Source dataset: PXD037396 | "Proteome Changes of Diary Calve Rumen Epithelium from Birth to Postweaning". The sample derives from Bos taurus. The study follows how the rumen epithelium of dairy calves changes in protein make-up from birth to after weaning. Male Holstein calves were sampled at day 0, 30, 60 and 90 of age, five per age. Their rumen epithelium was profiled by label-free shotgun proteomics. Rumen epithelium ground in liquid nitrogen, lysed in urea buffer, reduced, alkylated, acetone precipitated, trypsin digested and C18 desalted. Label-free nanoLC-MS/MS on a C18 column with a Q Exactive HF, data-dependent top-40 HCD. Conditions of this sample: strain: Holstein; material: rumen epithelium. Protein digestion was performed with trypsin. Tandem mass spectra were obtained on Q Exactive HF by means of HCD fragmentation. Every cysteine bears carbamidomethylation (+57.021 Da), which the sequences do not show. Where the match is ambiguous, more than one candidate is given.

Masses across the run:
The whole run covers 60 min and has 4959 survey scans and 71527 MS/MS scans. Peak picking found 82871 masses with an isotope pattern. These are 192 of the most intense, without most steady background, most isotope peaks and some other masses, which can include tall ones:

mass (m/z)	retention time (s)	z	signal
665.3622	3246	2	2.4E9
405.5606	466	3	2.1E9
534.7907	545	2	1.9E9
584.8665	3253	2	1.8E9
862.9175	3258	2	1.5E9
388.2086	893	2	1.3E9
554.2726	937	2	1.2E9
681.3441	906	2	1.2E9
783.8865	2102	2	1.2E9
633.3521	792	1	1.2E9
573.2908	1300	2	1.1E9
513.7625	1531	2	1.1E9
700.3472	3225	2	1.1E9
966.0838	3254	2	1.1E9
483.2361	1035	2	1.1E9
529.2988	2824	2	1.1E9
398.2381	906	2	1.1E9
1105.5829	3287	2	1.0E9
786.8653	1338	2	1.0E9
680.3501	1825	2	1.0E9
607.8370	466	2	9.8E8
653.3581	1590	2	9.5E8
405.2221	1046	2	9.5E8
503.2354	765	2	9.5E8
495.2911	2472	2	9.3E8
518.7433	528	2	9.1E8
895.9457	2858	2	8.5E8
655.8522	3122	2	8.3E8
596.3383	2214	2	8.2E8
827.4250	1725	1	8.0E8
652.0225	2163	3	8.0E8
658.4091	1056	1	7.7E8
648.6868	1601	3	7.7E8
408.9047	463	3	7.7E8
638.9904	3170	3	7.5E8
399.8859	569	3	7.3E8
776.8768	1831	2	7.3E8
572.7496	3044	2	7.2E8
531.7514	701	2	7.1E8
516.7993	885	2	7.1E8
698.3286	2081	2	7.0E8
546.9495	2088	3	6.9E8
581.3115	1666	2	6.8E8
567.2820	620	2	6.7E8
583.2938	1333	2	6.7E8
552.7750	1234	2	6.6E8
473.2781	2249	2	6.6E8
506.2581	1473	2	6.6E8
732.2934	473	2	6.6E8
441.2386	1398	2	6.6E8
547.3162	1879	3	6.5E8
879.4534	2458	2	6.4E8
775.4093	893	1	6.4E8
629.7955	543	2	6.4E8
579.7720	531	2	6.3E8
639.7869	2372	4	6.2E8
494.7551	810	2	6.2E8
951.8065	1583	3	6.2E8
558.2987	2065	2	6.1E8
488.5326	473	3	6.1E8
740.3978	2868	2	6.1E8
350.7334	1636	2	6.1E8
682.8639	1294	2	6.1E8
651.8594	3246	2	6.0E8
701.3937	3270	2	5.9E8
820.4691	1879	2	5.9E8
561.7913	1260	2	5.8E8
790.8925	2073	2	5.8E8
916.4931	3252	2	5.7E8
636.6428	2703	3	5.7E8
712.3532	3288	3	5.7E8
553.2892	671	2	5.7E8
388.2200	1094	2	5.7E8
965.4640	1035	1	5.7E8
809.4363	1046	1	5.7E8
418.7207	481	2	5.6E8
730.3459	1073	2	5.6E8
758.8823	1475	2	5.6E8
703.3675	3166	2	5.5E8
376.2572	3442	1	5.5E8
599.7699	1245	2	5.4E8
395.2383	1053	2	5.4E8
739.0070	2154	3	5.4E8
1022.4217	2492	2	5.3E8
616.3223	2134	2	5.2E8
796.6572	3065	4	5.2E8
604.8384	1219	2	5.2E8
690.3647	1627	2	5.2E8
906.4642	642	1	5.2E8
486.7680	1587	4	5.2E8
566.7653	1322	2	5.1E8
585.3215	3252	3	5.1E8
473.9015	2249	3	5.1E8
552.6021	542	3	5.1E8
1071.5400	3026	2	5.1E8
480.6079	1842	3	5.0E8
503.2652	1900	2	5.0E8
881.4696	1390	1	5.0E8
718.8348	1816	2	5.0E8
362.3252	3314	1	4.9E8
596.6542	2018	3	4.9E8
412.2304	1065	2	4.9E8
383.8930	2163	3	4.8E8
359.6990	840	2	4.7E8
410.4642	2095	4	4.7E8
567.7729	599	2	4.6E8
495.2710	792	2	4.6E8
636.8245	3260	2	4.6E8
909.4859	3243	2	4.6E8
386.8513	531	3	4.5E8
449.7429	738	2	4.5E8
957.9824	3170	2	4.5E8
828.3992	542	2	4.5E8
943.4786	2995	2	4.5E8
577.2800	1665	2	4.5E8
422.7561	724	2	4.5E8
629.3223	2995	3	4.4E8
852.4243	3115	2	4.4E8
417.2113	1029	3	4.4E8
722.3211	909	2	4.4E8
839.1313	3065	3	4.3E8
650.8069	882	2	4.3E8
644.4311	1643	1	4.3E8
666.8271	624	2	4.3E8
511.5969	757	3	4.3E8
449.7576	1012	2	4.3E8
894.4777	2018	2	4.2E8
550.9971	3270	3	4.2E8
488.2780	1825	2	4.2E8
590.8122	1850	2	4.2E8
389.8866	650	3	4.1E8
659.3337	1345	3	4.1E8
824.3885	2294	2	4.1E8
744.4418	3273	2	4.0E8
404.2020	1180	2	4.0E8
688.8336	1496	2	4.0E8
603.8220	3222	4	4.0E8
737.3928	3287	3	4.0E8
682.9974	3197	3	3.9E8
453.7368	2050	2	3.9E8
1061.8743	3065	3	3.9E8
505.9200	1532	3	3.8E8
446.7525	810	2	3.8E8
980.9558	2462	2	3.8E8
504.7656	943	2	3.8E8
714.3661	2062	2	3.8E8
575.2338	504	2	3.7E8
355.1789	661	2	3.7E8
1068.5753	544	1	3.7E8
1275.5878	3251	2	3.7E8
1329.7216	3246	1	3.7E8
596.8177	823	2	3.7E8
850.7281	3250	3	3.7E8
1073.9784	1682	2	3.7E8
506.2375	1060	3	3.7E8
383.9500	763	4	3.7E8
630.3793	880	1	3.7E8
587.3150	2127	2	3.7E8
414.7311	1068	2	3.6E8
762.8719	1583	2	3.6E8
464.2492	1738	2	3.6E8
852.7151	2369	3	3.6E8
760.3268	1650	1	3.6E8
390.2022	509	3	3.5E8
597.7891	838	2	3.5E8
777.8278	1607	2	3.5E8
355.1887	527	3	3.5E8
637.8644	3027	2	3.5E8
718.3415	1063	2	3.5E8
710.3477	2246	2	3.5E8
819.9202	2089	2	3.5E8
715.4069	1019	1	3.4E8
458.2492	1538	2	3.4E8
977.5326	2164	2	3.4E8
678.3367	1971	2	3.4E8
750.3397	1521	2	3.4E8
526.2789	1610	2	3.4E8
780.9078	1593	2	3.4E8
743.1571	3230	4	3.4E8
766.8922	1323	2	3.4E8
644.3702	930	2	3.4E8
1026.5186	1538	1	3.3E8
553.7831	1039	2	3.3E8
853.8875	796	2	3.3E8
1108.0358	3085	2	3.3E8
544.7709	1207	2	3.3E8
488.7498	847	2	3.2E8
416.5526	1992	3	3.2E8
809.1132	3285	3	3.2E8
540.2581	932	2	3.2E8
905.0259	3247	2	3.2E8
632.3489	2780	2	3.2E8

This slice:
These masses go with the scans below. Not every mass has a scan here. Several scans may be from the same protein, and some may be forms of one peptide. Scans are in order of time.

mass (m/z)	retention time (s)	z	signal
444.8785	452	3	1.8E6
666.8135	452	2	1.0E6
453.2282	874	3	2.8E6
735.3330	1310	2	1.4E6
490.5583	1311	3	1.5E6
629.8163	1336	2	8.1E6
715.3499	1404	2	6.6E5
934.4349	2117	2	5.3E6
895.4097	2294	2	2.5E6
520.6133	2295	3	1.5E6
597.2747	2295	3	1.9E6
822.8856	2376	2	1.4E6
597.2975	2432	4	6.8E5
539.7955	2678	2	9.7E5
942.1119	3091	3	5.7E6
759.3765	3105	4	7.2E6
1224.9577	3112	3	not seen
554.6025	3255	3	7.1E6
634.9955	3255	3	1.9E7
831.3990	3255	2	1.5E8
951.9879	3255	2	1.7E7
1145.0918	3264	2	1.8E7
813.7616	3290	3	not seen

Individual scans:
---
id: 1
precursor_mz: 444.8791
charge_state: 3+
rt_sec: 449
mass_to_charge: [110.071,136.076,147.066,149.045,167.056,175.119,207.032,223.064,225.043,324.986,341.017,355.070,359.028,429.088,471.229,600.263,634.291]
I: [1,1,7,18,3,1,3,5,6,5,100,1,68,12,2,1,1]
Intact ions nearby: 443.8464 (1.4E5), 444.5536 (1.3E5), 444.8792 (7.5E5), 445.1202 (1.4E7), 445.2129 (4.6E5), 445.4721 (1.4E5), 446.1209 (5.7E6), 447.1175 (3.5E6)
Matched peaks: 175.119 y1; 600.263 y4; 471.229 b4; 634.291 b5; 110.071 imm(H); 136.076 imm(Y)
Top hit: RDQAYVCHQR
Confidence: 90%
Alternatives: none

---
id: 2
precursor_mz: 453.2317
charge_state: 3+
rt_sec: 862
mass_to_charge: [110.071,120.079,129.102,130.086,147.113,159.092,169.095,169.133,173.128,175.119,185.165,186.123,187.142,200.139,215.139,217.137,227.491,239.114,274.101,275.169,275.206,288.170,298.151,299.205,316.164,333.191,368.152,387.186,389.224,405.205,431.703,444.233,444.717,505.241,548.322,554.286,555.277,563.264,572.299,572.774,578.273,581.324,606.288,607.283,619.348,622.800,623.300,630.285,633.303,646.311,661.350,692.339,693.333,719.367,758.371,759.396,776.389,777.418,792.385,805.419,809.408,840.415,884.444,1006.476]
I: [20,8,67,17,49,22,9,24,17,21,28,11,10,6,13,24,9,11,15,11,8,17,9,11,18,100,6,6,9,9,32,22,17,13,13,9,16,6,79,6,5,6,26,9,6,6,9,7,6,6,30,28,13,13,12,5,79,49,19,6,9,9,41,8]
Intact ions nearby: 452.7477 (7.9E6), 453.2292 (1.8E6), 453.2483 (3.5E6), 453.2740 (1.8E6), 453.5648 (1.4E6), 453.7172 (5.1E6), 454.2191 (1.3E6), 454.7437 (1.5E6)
Matched peaks: 147.113 y1; 275.206 y2; 548.322 y4; 1006.476 y8; 622.800 y10^2+; 215.139 b2; 606.288 b10^2+; 129.102 y1-H2O; 130.086 y1-NH3; 563.264 y9-H2O^2+; 187.142 a2; 110.071 imm(H); 623.300 y10^2+ isotope
Top hit: LTHEEEACLKK
Confidence: 99%
Alternatives: none

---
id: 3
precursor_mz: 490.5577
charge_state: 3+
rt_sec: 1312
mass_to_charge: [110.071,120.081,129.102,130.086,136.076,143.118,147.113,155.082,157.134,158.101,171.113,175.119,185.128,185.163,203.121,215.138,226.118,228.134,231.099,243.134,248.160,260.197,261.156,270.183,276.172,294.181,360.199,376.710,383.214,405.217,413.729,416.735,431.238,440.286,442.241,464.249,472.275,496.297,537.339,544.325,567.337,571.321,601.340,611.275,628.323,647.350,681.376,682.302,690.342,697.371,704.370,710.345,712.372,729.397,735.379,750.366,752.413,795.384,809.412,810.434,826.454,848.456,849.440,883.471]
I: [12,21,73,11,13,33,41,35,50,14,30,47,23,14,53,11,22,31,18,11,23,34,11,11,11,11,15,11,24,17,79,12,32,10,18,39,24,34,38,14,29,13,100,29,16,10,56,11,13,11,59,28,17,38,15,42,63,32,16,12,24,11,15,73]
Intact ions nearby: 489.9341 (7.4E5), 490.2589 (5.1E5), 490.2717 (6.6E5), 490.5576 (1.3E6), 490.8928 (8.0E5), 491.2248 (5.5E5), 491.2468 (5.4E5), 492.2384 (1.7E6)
Matched peaks: 147.113 y1; 464.249 y4; 690.342 y6; 129.102 y1-H2O; 130.086 y1-NH3; 120.081 imm(F); 136.076 imm(Y)
Top hit: MDFKEEPEPGYK
Confidence: 90%
Alternatives: none

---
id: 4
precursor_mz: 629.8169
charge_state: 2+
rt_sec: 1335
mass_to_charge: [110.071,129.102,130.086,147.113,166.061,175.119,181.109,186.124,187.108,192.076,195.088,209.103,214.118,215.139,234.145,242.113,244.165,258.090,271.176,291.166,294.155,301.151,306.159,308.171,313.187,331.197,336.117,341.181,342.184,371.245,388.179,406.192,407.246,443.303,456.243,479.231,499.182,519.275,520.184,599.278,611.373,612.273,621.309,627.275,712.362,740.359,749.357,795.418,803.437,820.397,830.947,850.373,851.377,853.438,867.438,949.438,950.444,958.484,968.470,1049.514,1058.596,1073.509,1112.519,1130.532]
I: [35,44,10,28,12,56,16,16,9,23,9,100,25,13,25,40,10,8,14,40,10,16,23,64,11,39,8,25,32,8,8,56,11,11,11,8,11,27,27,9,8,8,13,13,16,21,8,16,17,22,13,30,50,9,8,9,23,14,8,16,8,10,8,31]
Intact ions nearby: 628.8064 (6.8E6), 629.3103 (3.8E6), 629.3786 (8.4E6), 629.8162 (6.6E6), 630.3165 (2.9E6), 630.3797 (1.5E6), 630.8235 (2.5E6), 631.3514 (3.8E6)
Matched peaks: 147.113 y1; 234.145 y2; 291.166 y3; 406.192 y4; 519.275 y5; 795.418 y7; 958.484 y8; 1073.509 y9; 1130.532 y10; 186.124 b2; 301.151 b3; 627.275 b5; 740.359 b6; 853.438 b7; 968.470 b8; 1112.519 b10; 129.102 y1-H2O; 130.086 y1-NH3; 388.179 y4-H2O; 308.171 y6-NH3^2+; 950.444 b8-H2O; 599.278 a5; 712.362 a6; 621.309 parent-NH3^2+; 336.117 internal-GDY; 499.182 internal-GDYY
Top hit: KGDYYIIN[+0.9840]GSK
Confidence: 99%
Alternatives: none

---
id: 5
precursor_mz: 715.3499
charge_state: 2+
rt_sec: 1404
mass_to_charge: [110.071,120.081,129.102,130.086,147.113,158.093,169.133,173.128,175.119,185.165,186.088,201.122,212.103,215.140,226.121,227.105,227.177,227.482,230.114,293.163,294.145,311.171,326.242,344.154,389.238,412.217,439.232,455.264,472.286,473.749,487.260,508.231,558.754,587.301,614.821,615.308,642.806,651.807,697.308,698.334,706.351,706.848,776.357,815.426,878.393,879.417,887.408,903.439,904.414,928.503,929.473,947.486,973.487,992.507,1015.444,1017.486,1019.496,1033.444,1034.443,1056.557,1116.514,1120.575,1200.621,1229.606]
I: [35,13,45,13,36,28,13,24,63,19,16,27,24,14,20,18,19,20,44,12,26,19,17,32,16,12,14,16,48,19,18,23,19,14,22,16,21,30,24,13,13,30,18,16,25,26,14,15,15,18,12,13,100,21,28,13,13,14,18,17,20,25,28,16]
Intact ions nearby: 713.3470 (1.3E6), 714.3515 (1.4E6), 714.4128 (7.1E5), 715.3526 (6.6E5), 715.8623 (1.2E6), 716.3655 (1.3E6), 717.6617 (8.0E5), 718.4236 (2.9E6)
Matched peaks: 147.113 y1; 878.393 y7; 1015.444 y8; 508.231 y8^2+; 1116.514 y9; 558.754 y9^2+; 1229.606 y10; 201.122 b2; 129.102 y1-H2O; 130.086 y1-NH3; 173.128 a2; 706.351 parent-H2O^2+; 706.848 parent-NH3^2+; 110.071 imm(H)
Top hit: VTLTHEEEACLK
Confidence: 90%
Alternatives: none

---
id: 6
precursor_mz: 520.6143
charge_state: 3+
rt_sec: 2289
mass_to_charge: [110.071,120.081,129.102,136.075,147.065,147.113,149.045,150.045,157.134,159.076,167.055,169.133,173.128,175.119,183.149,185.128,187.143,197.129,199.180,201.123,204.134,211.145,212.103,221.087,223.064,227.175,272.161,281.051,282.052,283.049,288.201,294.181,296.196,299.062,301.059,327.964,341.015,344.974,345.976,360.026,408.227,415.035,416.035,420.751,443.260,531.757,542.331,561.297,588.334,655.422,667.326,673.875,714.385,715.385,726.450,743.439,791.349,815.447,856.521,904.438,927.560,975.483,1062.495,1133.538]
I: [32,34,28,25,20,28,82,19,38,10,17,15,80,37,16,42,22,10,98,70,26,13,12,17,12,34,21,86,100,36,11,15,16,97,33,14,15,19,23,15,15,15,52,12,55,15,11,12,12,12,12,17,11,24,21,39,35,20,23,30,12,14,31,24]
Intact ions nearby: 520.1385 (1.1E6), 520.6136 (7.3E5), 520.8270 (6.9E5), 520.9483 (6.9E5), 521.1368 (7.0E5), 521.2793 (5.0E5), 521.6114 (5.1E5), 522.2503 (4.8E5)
Matched peaks: 147.113 y1; 204.134 y2; 561.297 y5; 791.349 y7; 904.438 y8; 975.483 y9; 1062.495 y10; 531.757 y10^2+; 1133.538 y11; 667.326 y13^2+; 227.175 b2; 129.102 y1-H2O; 296.196 b3-H2O; 199.180 a2; 272.161 internal-SLA
Top hit: LLSLASALDDNKDGK
Confidence: 99%
Alternatives: none

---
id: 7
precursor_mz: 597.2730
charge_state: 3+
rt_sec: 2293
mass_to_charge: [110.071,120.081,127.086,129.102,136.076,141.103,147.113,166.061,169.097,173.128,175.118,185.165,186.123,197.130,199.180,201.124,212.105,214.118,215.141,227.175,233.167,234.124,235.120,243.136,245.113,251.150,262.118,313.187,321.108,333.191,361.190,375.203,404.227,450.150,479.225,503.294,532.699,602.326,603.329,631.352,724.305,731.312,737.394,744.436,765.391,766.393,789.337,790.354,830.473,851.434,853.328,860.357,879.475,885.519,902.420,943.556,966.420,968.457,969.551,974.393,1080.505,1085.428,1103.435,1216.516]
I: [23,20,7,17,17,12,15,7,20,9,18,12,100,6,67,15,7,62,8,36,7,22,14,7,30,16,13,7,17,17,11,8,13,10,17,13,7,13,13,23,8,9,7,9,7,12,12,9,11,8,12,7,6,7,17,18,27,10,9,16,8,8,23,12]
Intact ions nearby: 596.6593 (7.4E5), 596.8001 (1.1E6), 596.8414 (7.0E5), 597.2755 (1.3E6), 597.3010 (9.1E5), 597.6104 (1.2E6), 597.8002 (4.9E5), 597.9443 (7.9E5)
Matched peaks: 245.113 y2; 479.225 y4; 731.312 y6; 860.357 y7; 974.393 y8; 1103.435 y9; 1216.516 y10; 214.118 b2; 313.187 b3; 1085.428 y9-H2O; 186.123 a2; 361.190 internal-VNF; 375.203 internal-NFL; 110.071 imm(H); 120.081 imm(F)
Top hit: NVVNFLENEDHPHPE
Confidence: 99%
Alternatives: none

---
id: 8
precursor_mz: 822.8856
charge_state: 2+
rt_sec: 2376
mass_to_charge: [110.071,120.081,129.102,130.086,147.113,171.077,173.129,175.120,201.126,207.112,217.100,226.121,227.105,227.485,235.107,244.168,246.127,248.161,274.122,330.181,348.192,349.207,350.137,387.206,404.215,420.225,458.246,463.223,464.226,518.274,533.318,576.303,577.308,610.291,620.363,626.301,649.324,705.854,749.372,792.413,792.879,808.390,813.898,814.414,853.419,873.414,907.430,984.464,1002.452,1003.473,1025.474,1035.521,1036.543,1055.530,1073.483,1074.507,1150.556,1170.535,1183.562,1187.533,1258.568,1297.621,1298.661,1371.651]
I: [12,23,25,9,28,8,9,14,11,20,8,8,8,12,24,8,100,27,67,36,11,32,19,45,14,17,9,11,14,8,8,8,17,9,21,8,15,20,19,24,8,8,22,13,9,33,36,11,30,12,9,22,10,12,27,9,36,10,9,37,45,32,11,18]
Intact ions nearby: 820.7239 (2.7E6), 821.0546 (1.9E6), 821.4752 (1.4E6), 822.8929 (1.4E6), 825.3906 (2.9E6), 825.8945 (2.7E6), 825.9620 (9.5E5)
Matched peaks: none
Top hit: no reliable match

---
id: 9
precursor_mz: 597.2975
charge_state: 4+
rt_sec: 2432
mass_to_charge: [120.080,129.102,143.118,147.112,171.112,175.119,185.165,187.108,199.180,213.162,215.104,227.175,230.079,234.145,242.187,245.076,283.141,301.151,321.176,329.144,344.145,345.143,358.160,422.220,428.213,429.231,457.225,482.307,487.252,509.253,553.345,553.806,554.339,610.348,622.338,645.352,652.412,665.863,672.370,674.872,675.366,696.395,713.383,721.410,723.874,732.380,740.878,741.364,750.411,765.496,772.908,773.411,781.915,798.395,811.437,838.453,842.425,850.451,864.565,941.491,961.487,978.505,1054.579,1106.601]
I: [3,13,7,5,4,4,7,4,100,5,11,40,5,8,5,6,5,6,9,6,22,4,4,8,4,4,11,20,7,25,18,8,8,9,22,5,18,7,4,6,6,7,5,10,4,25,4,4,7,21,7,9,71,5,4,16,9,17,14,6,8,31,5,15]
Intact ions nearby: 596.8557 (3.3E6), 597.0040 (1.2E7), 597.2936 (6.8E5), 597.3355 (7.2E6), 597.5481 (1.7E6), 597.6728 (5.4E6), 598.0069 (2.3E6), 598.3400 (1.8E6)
Matched peaks: 147.112 y1; 487.252 y4; 672.370 y6; 740.878 y14^2+; 798.395 y15^2+; 171.112 b2; 129.102 y1-H2O; 773.411 b7-H2O; 143.118 a2; 120.080 imm(F)
Top hit: GITCFLVDGDTEGLHVGKPENK
Confidence: 90%
Alternatives: none
Probably mixed in: GDGVVLVAPPLR, 2+, precursor 596.86. Ions: 175.119 y1; 230.079 b3; 329.144 b4; 428.213 b5; 482.307 y4; 553.345 y5; 652.412 y6; 765.496 y7; 864.565 y8

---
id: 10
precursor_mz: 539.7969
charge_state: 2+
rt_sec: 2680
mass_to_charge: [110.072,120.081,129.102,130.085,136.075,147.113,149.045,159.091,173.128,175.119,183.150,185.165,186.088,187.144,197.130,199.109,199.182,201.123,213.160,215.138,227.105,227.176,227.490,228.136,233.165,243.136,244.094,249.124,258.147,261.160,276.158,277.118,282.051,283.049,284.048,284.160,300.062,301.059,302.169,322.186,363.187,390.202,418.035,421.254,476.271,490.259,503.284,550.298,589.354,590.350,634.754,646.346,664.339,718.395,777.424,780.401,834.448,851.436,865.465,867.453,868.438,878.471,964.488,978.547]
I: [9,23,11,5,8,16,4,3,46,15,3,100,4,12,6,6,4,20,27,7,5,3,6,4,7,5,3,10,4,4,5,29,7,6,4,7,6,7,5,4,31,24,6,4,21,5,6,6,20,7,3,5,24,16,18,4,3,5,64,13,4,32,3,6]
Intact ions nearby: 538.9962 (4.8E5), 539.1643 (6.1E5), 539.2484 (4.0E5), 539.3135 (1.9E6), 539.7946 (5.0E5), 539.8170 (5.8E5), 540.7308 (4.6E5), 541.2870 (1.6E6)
Matched peaks: 175.119 y1; 322.186 y2; 421.254 y3; 550.298 y4; 664.339 y5; 777.424 y6; 878.471 y7; 201.123 b2; 302.169 b3; 284.160 b3-H2O; 173.128 a2; 120.081 imm(F)
Top hit: SLTLNEVFR
Confidence: 99%
Alternatives: none
Probably mixed in: VIFEIISEK, 2+, precursor 539.31. Ions: 147.113 y1; 213.160 b2; 363.187 y3; 476.271 y4; 589.354 y5; 718.395 y6; 865.465 y7; 978.547 y8

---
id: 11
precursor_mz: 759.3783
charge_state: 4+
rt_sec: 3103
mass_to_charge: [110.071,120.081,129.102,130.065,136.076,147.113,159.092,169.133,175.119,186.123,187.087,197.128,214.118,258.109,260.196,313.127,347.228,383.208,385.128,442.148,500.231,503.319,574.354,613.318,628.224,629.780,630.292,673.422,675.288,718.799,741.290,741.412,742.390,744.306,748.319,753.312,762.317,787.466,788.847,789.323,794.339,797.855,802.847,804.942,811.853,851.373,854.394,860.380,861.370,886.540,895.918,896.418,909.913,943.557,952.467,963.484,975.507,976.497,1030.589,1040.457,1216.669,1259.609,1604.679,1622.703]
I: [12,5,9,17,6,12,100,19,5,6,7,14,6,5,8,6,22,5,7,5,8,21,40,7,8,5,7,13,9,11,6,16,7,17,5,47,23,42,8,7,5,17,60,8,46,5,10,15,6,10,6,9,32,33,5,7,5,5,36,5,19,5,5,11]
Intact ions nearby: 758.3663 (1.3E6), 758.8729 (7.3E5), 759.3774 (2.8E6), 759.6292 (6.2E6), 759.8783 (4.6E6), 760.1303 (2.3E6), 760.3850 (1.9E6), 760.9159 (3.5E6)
Matched peaks: 147.113 y1; 260.196 y2; 347.228 y3; 503.319 y5; 574.354 y6; 673.422 y7; 787.466 y8; 886.540 y9; 943.557 y10; 1030.589 y11; 1216.669 y12; 385.128 b3; 442.148 b4; 628.224 b5; 854.394 b7; 1040.457 b9; 675.288 b12^2+; 718.799 b13^2+; 762.317 b14^2+; 1622.703 b15; 811.853 b15^2+; 860.380 b16^2+; 909.913 b17^2+; 129.102 y1-H2O; 753.312 b14-H2O^2+; 1604.679 b15-H2O; 802.847 b15-H2O^2+; 851.373 b16-H2O^2+; 169.133 internal-VP-CO; 186.123 internal-VN-CO; 197.128 internal-VP; 214.118 internal-VN; 383.208 internal-PVW; 110.071 imm(H); 159.092 imm(W)
Top hit: SCHGWILGEHGDSSVPVWSGVNVAGVSLK
Confidence: 99%
Alternatives: none

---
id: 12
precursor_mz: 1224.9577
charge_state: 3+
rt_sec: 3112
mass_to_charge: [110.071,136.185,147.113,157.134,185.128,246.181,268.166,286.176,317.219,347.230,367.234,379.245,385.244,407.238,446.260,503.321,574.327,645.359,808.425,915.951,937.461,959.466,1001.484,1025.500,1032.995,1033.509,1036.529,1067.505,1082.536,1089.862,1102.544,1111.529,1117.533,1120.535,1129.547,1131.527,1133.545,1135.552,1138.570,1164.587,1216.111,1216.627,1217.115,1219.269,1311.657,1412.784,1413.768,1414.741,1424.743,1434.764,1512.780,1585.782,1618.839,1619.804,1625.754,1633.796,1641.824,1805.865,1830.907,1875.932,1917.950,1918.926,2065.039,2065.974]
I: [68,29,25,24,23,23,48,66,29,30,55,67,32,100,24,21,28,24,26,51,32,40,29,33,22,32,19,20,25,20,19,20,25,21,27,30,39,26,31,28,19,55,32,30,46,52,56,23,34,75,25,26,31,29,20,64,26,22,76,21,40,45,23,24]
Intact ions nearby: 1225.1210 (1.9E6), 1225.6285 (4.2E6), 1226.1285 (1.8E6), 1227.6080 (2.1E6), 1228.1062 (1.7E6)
Matched peaks: 147.113 y1; 347.230 y3; 503.321 y5; 1412.784 y14; 1633.796 y31^2+; 407.238 b4; 1001.484 b9; 1585.782 b30^2+; 379.245 a4; 1219.269 parent-NH3^3+; 110.071 imm(H)
Top hit: LGVHPLSCHGWILGEHGDSSVPVWSGVNVAGVSLK and a sodium ion in place of a proton (+21.982 Da), position not fixed by the fragments
Confidence: 40%
Alternatives: none

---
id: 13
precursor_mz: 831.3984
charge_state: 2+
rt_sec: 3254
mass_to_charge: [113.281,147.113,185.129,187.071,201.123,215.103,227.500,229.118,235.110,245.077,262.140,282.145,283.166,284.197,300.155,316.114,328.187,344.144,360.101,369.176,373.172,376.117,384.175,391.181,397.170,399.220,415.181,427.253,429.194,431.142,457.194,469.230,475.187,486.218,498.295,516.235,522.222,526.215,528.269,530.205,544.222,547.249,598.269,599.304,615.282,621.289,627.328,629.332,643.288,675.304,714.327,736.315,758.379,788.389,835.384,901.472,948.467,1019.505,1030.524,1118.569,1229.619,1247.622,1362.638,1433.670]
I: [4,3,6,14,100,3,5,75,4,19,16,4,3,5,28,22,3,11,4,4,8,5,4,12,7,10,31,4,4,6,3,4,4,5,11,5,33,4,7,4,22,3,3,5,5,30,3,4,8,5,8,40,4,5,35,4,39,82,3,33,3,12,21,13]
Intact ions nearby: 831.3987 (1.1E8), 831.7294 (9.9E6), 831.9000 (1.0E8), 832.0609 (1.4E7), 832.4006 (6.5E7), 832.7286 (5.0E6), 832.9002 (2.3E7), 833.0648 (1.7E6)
Matched peaks: 147.113 y1; 262.140 y2; 391.181 y3; 522.222 y4; 621.289 y5; 736.315 y6; 835.384 y7; 948.467 y8; 1019.505 y9; 1118.569 y10; 1247.622 y11; 1362.638 y12; 1433.670 y13; 229.118 b2; 300.155 b3; 415.181 b4; 544.222 b5; 643.288 b6; 714.327 b7; 373.172 y3-H2O; 1229.619 y11-H2O; 282.145 b3-H2O; 397.170 b4-H2O; 526.215 b5-H2O; 201.123 a2; 185.129 internal-LA; 187.071 internal-AD; 215.103 internal-VD; 245.077 internal-DE; 284.197 internal-VAL; 316.114 internal-ADE; 328.187 internal-LVD; 344.144 internal-DEV; 376.117 internal-MED; 399.220 internal-ALVD; 427.253 internal-LVDV; 429.194 internal-LADE; 475.187 internal-DVME
Top hit: DLADEVALVDVMEDK
Confidence: 99%
Alternatives: none
Probably mixed in: DFSALESQLQDTQELLQEENR, 3+, precursor 831.73. Ions: 547.249 y4; 675.304 y5; 788.389 y6; 901.472 y7

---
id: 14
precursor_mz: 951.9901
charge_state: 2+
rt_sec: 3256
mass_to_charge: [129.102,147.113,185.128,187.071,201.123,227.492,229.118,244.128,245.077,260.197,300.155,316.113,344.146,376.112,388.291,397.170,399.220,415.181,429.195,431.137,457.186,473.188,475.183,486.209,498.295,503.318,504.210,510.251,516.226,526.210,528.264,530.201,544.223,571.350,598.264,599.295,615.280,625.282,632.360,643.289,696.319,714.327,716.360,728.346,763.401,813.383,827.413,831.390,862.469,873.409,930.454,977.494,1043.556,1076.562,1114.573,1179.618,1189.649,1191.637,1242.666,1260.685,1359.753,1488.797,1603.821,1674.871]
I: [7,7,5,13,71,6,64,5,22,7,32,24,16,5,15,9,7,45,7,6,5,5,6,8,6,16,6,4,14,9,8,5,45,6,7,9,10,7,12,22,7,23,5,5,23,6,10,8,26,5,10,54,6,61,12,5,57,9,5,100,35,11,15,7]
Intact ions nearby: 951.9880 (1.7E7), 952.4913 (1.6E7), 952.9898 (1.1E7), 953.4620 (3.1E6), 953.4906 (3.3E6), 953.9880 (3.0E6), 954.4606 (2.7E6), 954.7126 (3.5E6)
Relative to scan 13, the neutral mass is about 241.18 Da heavier. Recurring here: that scan's b2, b3, b4, b5, b6, b7 and y1. Moved by the same mass: scan 13's y2 to 503.318 (y4 here), y3 to 632.360 (y5 here), y4 to 763.401 (y6 here), y5 to 862.469 (y7 here), y6 to 977.494 (y8 here).
Matched peaks: 147.113 y1; 260.197 y2; 388.291 y3; 503.318 y4; 632.360 y5; 763.401 y6; 862.469 y7; 977.494 y8; 1076.562 y9; 1189.649 y10; 1260.685 y11; 1359.753 y12; 1488.797 y13; 1603.821 y14; 1674.871 y15; 229.118 b2; 300.155 b3; 415.181 b4; 544.223 b5; 643.289 b6; 714.327 b7; 827.413 b8; 129.102 y1-H2O; 1242.666 y11-H2O; 397.170 b4-H2O; 526.210 b5-H2O; 625.282 b6-H2O; 696.319 b7-H2O; 813.383 b15-H2O^2+; 201.123 a2; 516.226 a5; 185.128 internal-LA; 187.071 internal-AD; 244.128 internal-DK; 245.077 internal-DE; 316.113 internal-ADE; 344.146 internal-DEV; 399.220 internal-ALVD; 429.195 internal-LADE; 475.183 internal-DVME; 504.210 internal-MEDK
Top hit: DLADEVALVDVMEDKLK
Confidence: 99%
Alternatives: none

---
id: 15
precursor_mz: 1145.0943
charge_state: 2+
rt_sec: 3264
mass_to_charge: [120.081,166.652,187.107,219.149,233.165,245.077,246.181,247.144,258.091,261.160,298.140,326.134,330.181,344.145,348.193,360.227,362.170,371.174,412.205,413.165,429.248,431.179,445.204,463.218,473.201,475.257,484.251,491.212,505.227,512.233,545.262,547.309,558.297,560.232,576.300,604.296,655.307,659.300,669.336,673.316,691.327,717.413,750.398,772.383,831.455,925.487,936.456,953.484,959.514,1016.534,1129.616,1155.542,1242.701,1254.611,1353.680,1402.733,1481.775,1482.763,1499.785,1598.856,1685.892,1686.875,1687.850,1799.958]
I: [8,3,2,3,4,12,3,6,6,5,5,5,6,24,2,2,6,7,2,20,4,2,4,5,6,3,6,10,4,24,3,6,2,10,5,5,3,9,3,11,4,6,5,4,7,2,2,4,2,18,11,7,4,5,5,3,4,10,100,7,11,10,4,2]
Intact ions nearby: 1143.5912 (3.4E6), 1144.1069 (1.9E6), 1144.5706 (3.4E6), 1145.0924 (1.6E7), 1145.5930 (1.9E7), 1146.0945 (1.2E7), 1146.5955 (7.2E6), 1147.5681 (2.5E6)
Matched peaks: 246.181 y2; 547.309 y5; 717.413 y7; 831.455 y8; 959.514 y9; 1016.534 y10; 1129.616 y11; 1242.701 y12; 1402.733 y13; 1499.785 y14; 750.398 y14^2+; 1598.856 y15; 1685.892 y16; 245.077 b2; 344.145 b3; 491.212 b4; 604.296 b5; 691.327 b6; 1481.775 y14-H2O; 1482.763 y14-NH3; 326.134 b3-H2O; 473.201 b4-H2O; 673.316 b6-H2O; 772.383 b7-H2O; 463.218 a4; 576.300 a5; 187.107 internal-SV; 219.149 internal-VF-CO; 233.165 internal-FL-CO; 247.144 internal-VF; 258.091 internal-PC; 261.160 internal-FL; 330.181 internal-FLS-H2O; 348.193 internal-FLS; 360.227 internal-VFL; 362.170 internal-DVF; 371.174 internal-PCI; 475.257 internal-DVFL; 669.336 internal-PCILGQ; 120.081 imm(F)
Top hit: EDVFLSVPCILGQNGISDVVK
Confidence: 99%
Alternatives: none

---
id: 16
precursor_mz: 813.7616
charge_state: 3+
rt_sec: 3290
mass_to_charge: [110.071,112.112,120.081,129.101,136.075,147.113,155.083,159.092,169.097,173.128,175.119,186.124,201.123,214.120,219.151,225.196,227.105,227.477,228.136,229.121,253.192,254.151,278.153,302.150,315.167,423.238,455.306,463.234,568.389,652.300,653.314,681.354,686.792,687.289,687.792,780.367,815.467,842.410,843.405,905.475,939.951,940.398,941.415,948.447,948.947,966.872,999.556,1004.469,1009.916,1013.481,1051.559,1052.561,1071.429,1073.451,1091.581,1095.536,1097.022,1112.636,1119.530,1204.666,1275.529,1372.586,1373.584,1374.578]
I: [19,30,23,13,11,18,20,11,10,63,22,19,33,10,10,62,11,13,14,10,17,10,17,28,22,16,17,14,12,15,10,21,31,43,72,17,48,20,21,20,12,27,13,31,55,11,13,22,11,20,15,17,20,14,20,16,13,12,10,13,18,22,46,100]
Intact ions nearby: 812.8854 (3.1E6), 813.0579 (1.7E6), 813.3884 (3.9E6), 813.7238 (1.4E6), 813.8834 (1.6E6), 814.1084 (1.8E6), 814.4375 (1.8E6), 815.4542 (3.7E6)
Matched peaks: 147.113 y1; 278.153 y2; 463.234 y4; 905.475 y8; 1091.581 y10; 1204.666 y11; 681.354 b8; 129.101 y1-H2O
Top hit: LGPAAEAAPAGETVISVSELINAMK
Confidence: 90%
Alternatives: none

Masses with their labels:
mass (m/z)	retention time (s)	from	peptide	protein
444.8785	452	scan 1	RDQAYVCHQR	QARS1
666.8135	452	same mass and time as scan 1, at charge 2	RDQAYVCHQR	QARS1
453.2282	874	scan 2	LTHEEEACLKK	LDHA
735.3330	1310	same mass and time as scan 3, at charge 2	MDFKEEPEPGYK	QARS1
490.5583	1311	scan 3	MDFKEEPEPGYK	QARS1
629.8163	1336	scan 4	KGDYYIIN[+0.9840]GSK	ACADSB
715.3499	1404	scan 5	VTLTHEEEACLK	LDHA
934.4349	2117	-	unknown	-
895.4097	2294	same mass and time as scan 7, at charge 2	NVVNFLENEDHPHPE	Odorant-binding protein (P07435)
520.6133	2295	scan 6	LLSLASALDDNKDGK	LETM1
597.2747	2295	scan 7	NVVNFLENEDHPHPE	Odorant-binding protein (P07435)
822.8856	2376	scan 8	unknown	-
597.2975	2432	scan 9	GITCFLVDGDTEGLHVGKPENK	ACADSB
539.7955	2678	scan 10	SLTLNEVFR	GDA
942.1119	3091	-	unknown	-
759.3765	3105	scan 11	SCHGWILGEHGDSSVPVWSGVNVAGVSLK	LDHA
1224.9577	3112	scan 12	LGVHPLSCHGWILGEHGDSSVPVWSGVNVAGVSLK plus a sodium ion in place of a proton (+21.982 Da), site not determined (only a guess)	LDHA, if the peptide is right
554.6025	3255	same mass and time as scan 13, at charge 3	DLADEVALVDVMEDK	LDHA
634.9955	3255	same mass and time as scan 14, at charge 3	DLADEVALVDVMEDKLK	LDHA
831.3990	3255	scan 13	DLADEVALVDVMEDK	LDHA
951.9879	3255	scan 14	DLADEVALVDVMEDKLK	LDHA
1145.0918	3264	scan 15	EDVFLSVPCILGQNGISDVVK	LDHA
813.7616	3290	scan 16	LGPAAEAAPAGETVISVSELINAMK	LETM1

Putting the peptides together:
- Scans 1 and 3: 2 peptides of Glutamine--tRNA ligase (QARS1, Q3MHH4). These scans cover residues 352-361 and 617-628 of its 775 residues.
- Scans 2, 5, 11, 13, 14 and 15: 6 peptides of L-lactate dehydrogenase A chain (LDHA, P19858). These scans cover residues 43-59, 184-212 and 285-318 of its 332 residues. Scan 12 may belong here too.
- Scans 4 and 9: 2 peptides of Short/branched chain specific acyl-CoA dehydrogenase, mitochondrial (ACADSB, Q5EAD4). These scans cover residues 195-205 and 231-252 of its 432 residues.
- Scans 6 and 16: 2 peptides of Mitochondrial proton/calcium exchanger protein (LETM1, Q0VCA3). These scans cover residues 627-651 and 661-675 of its 732 residues.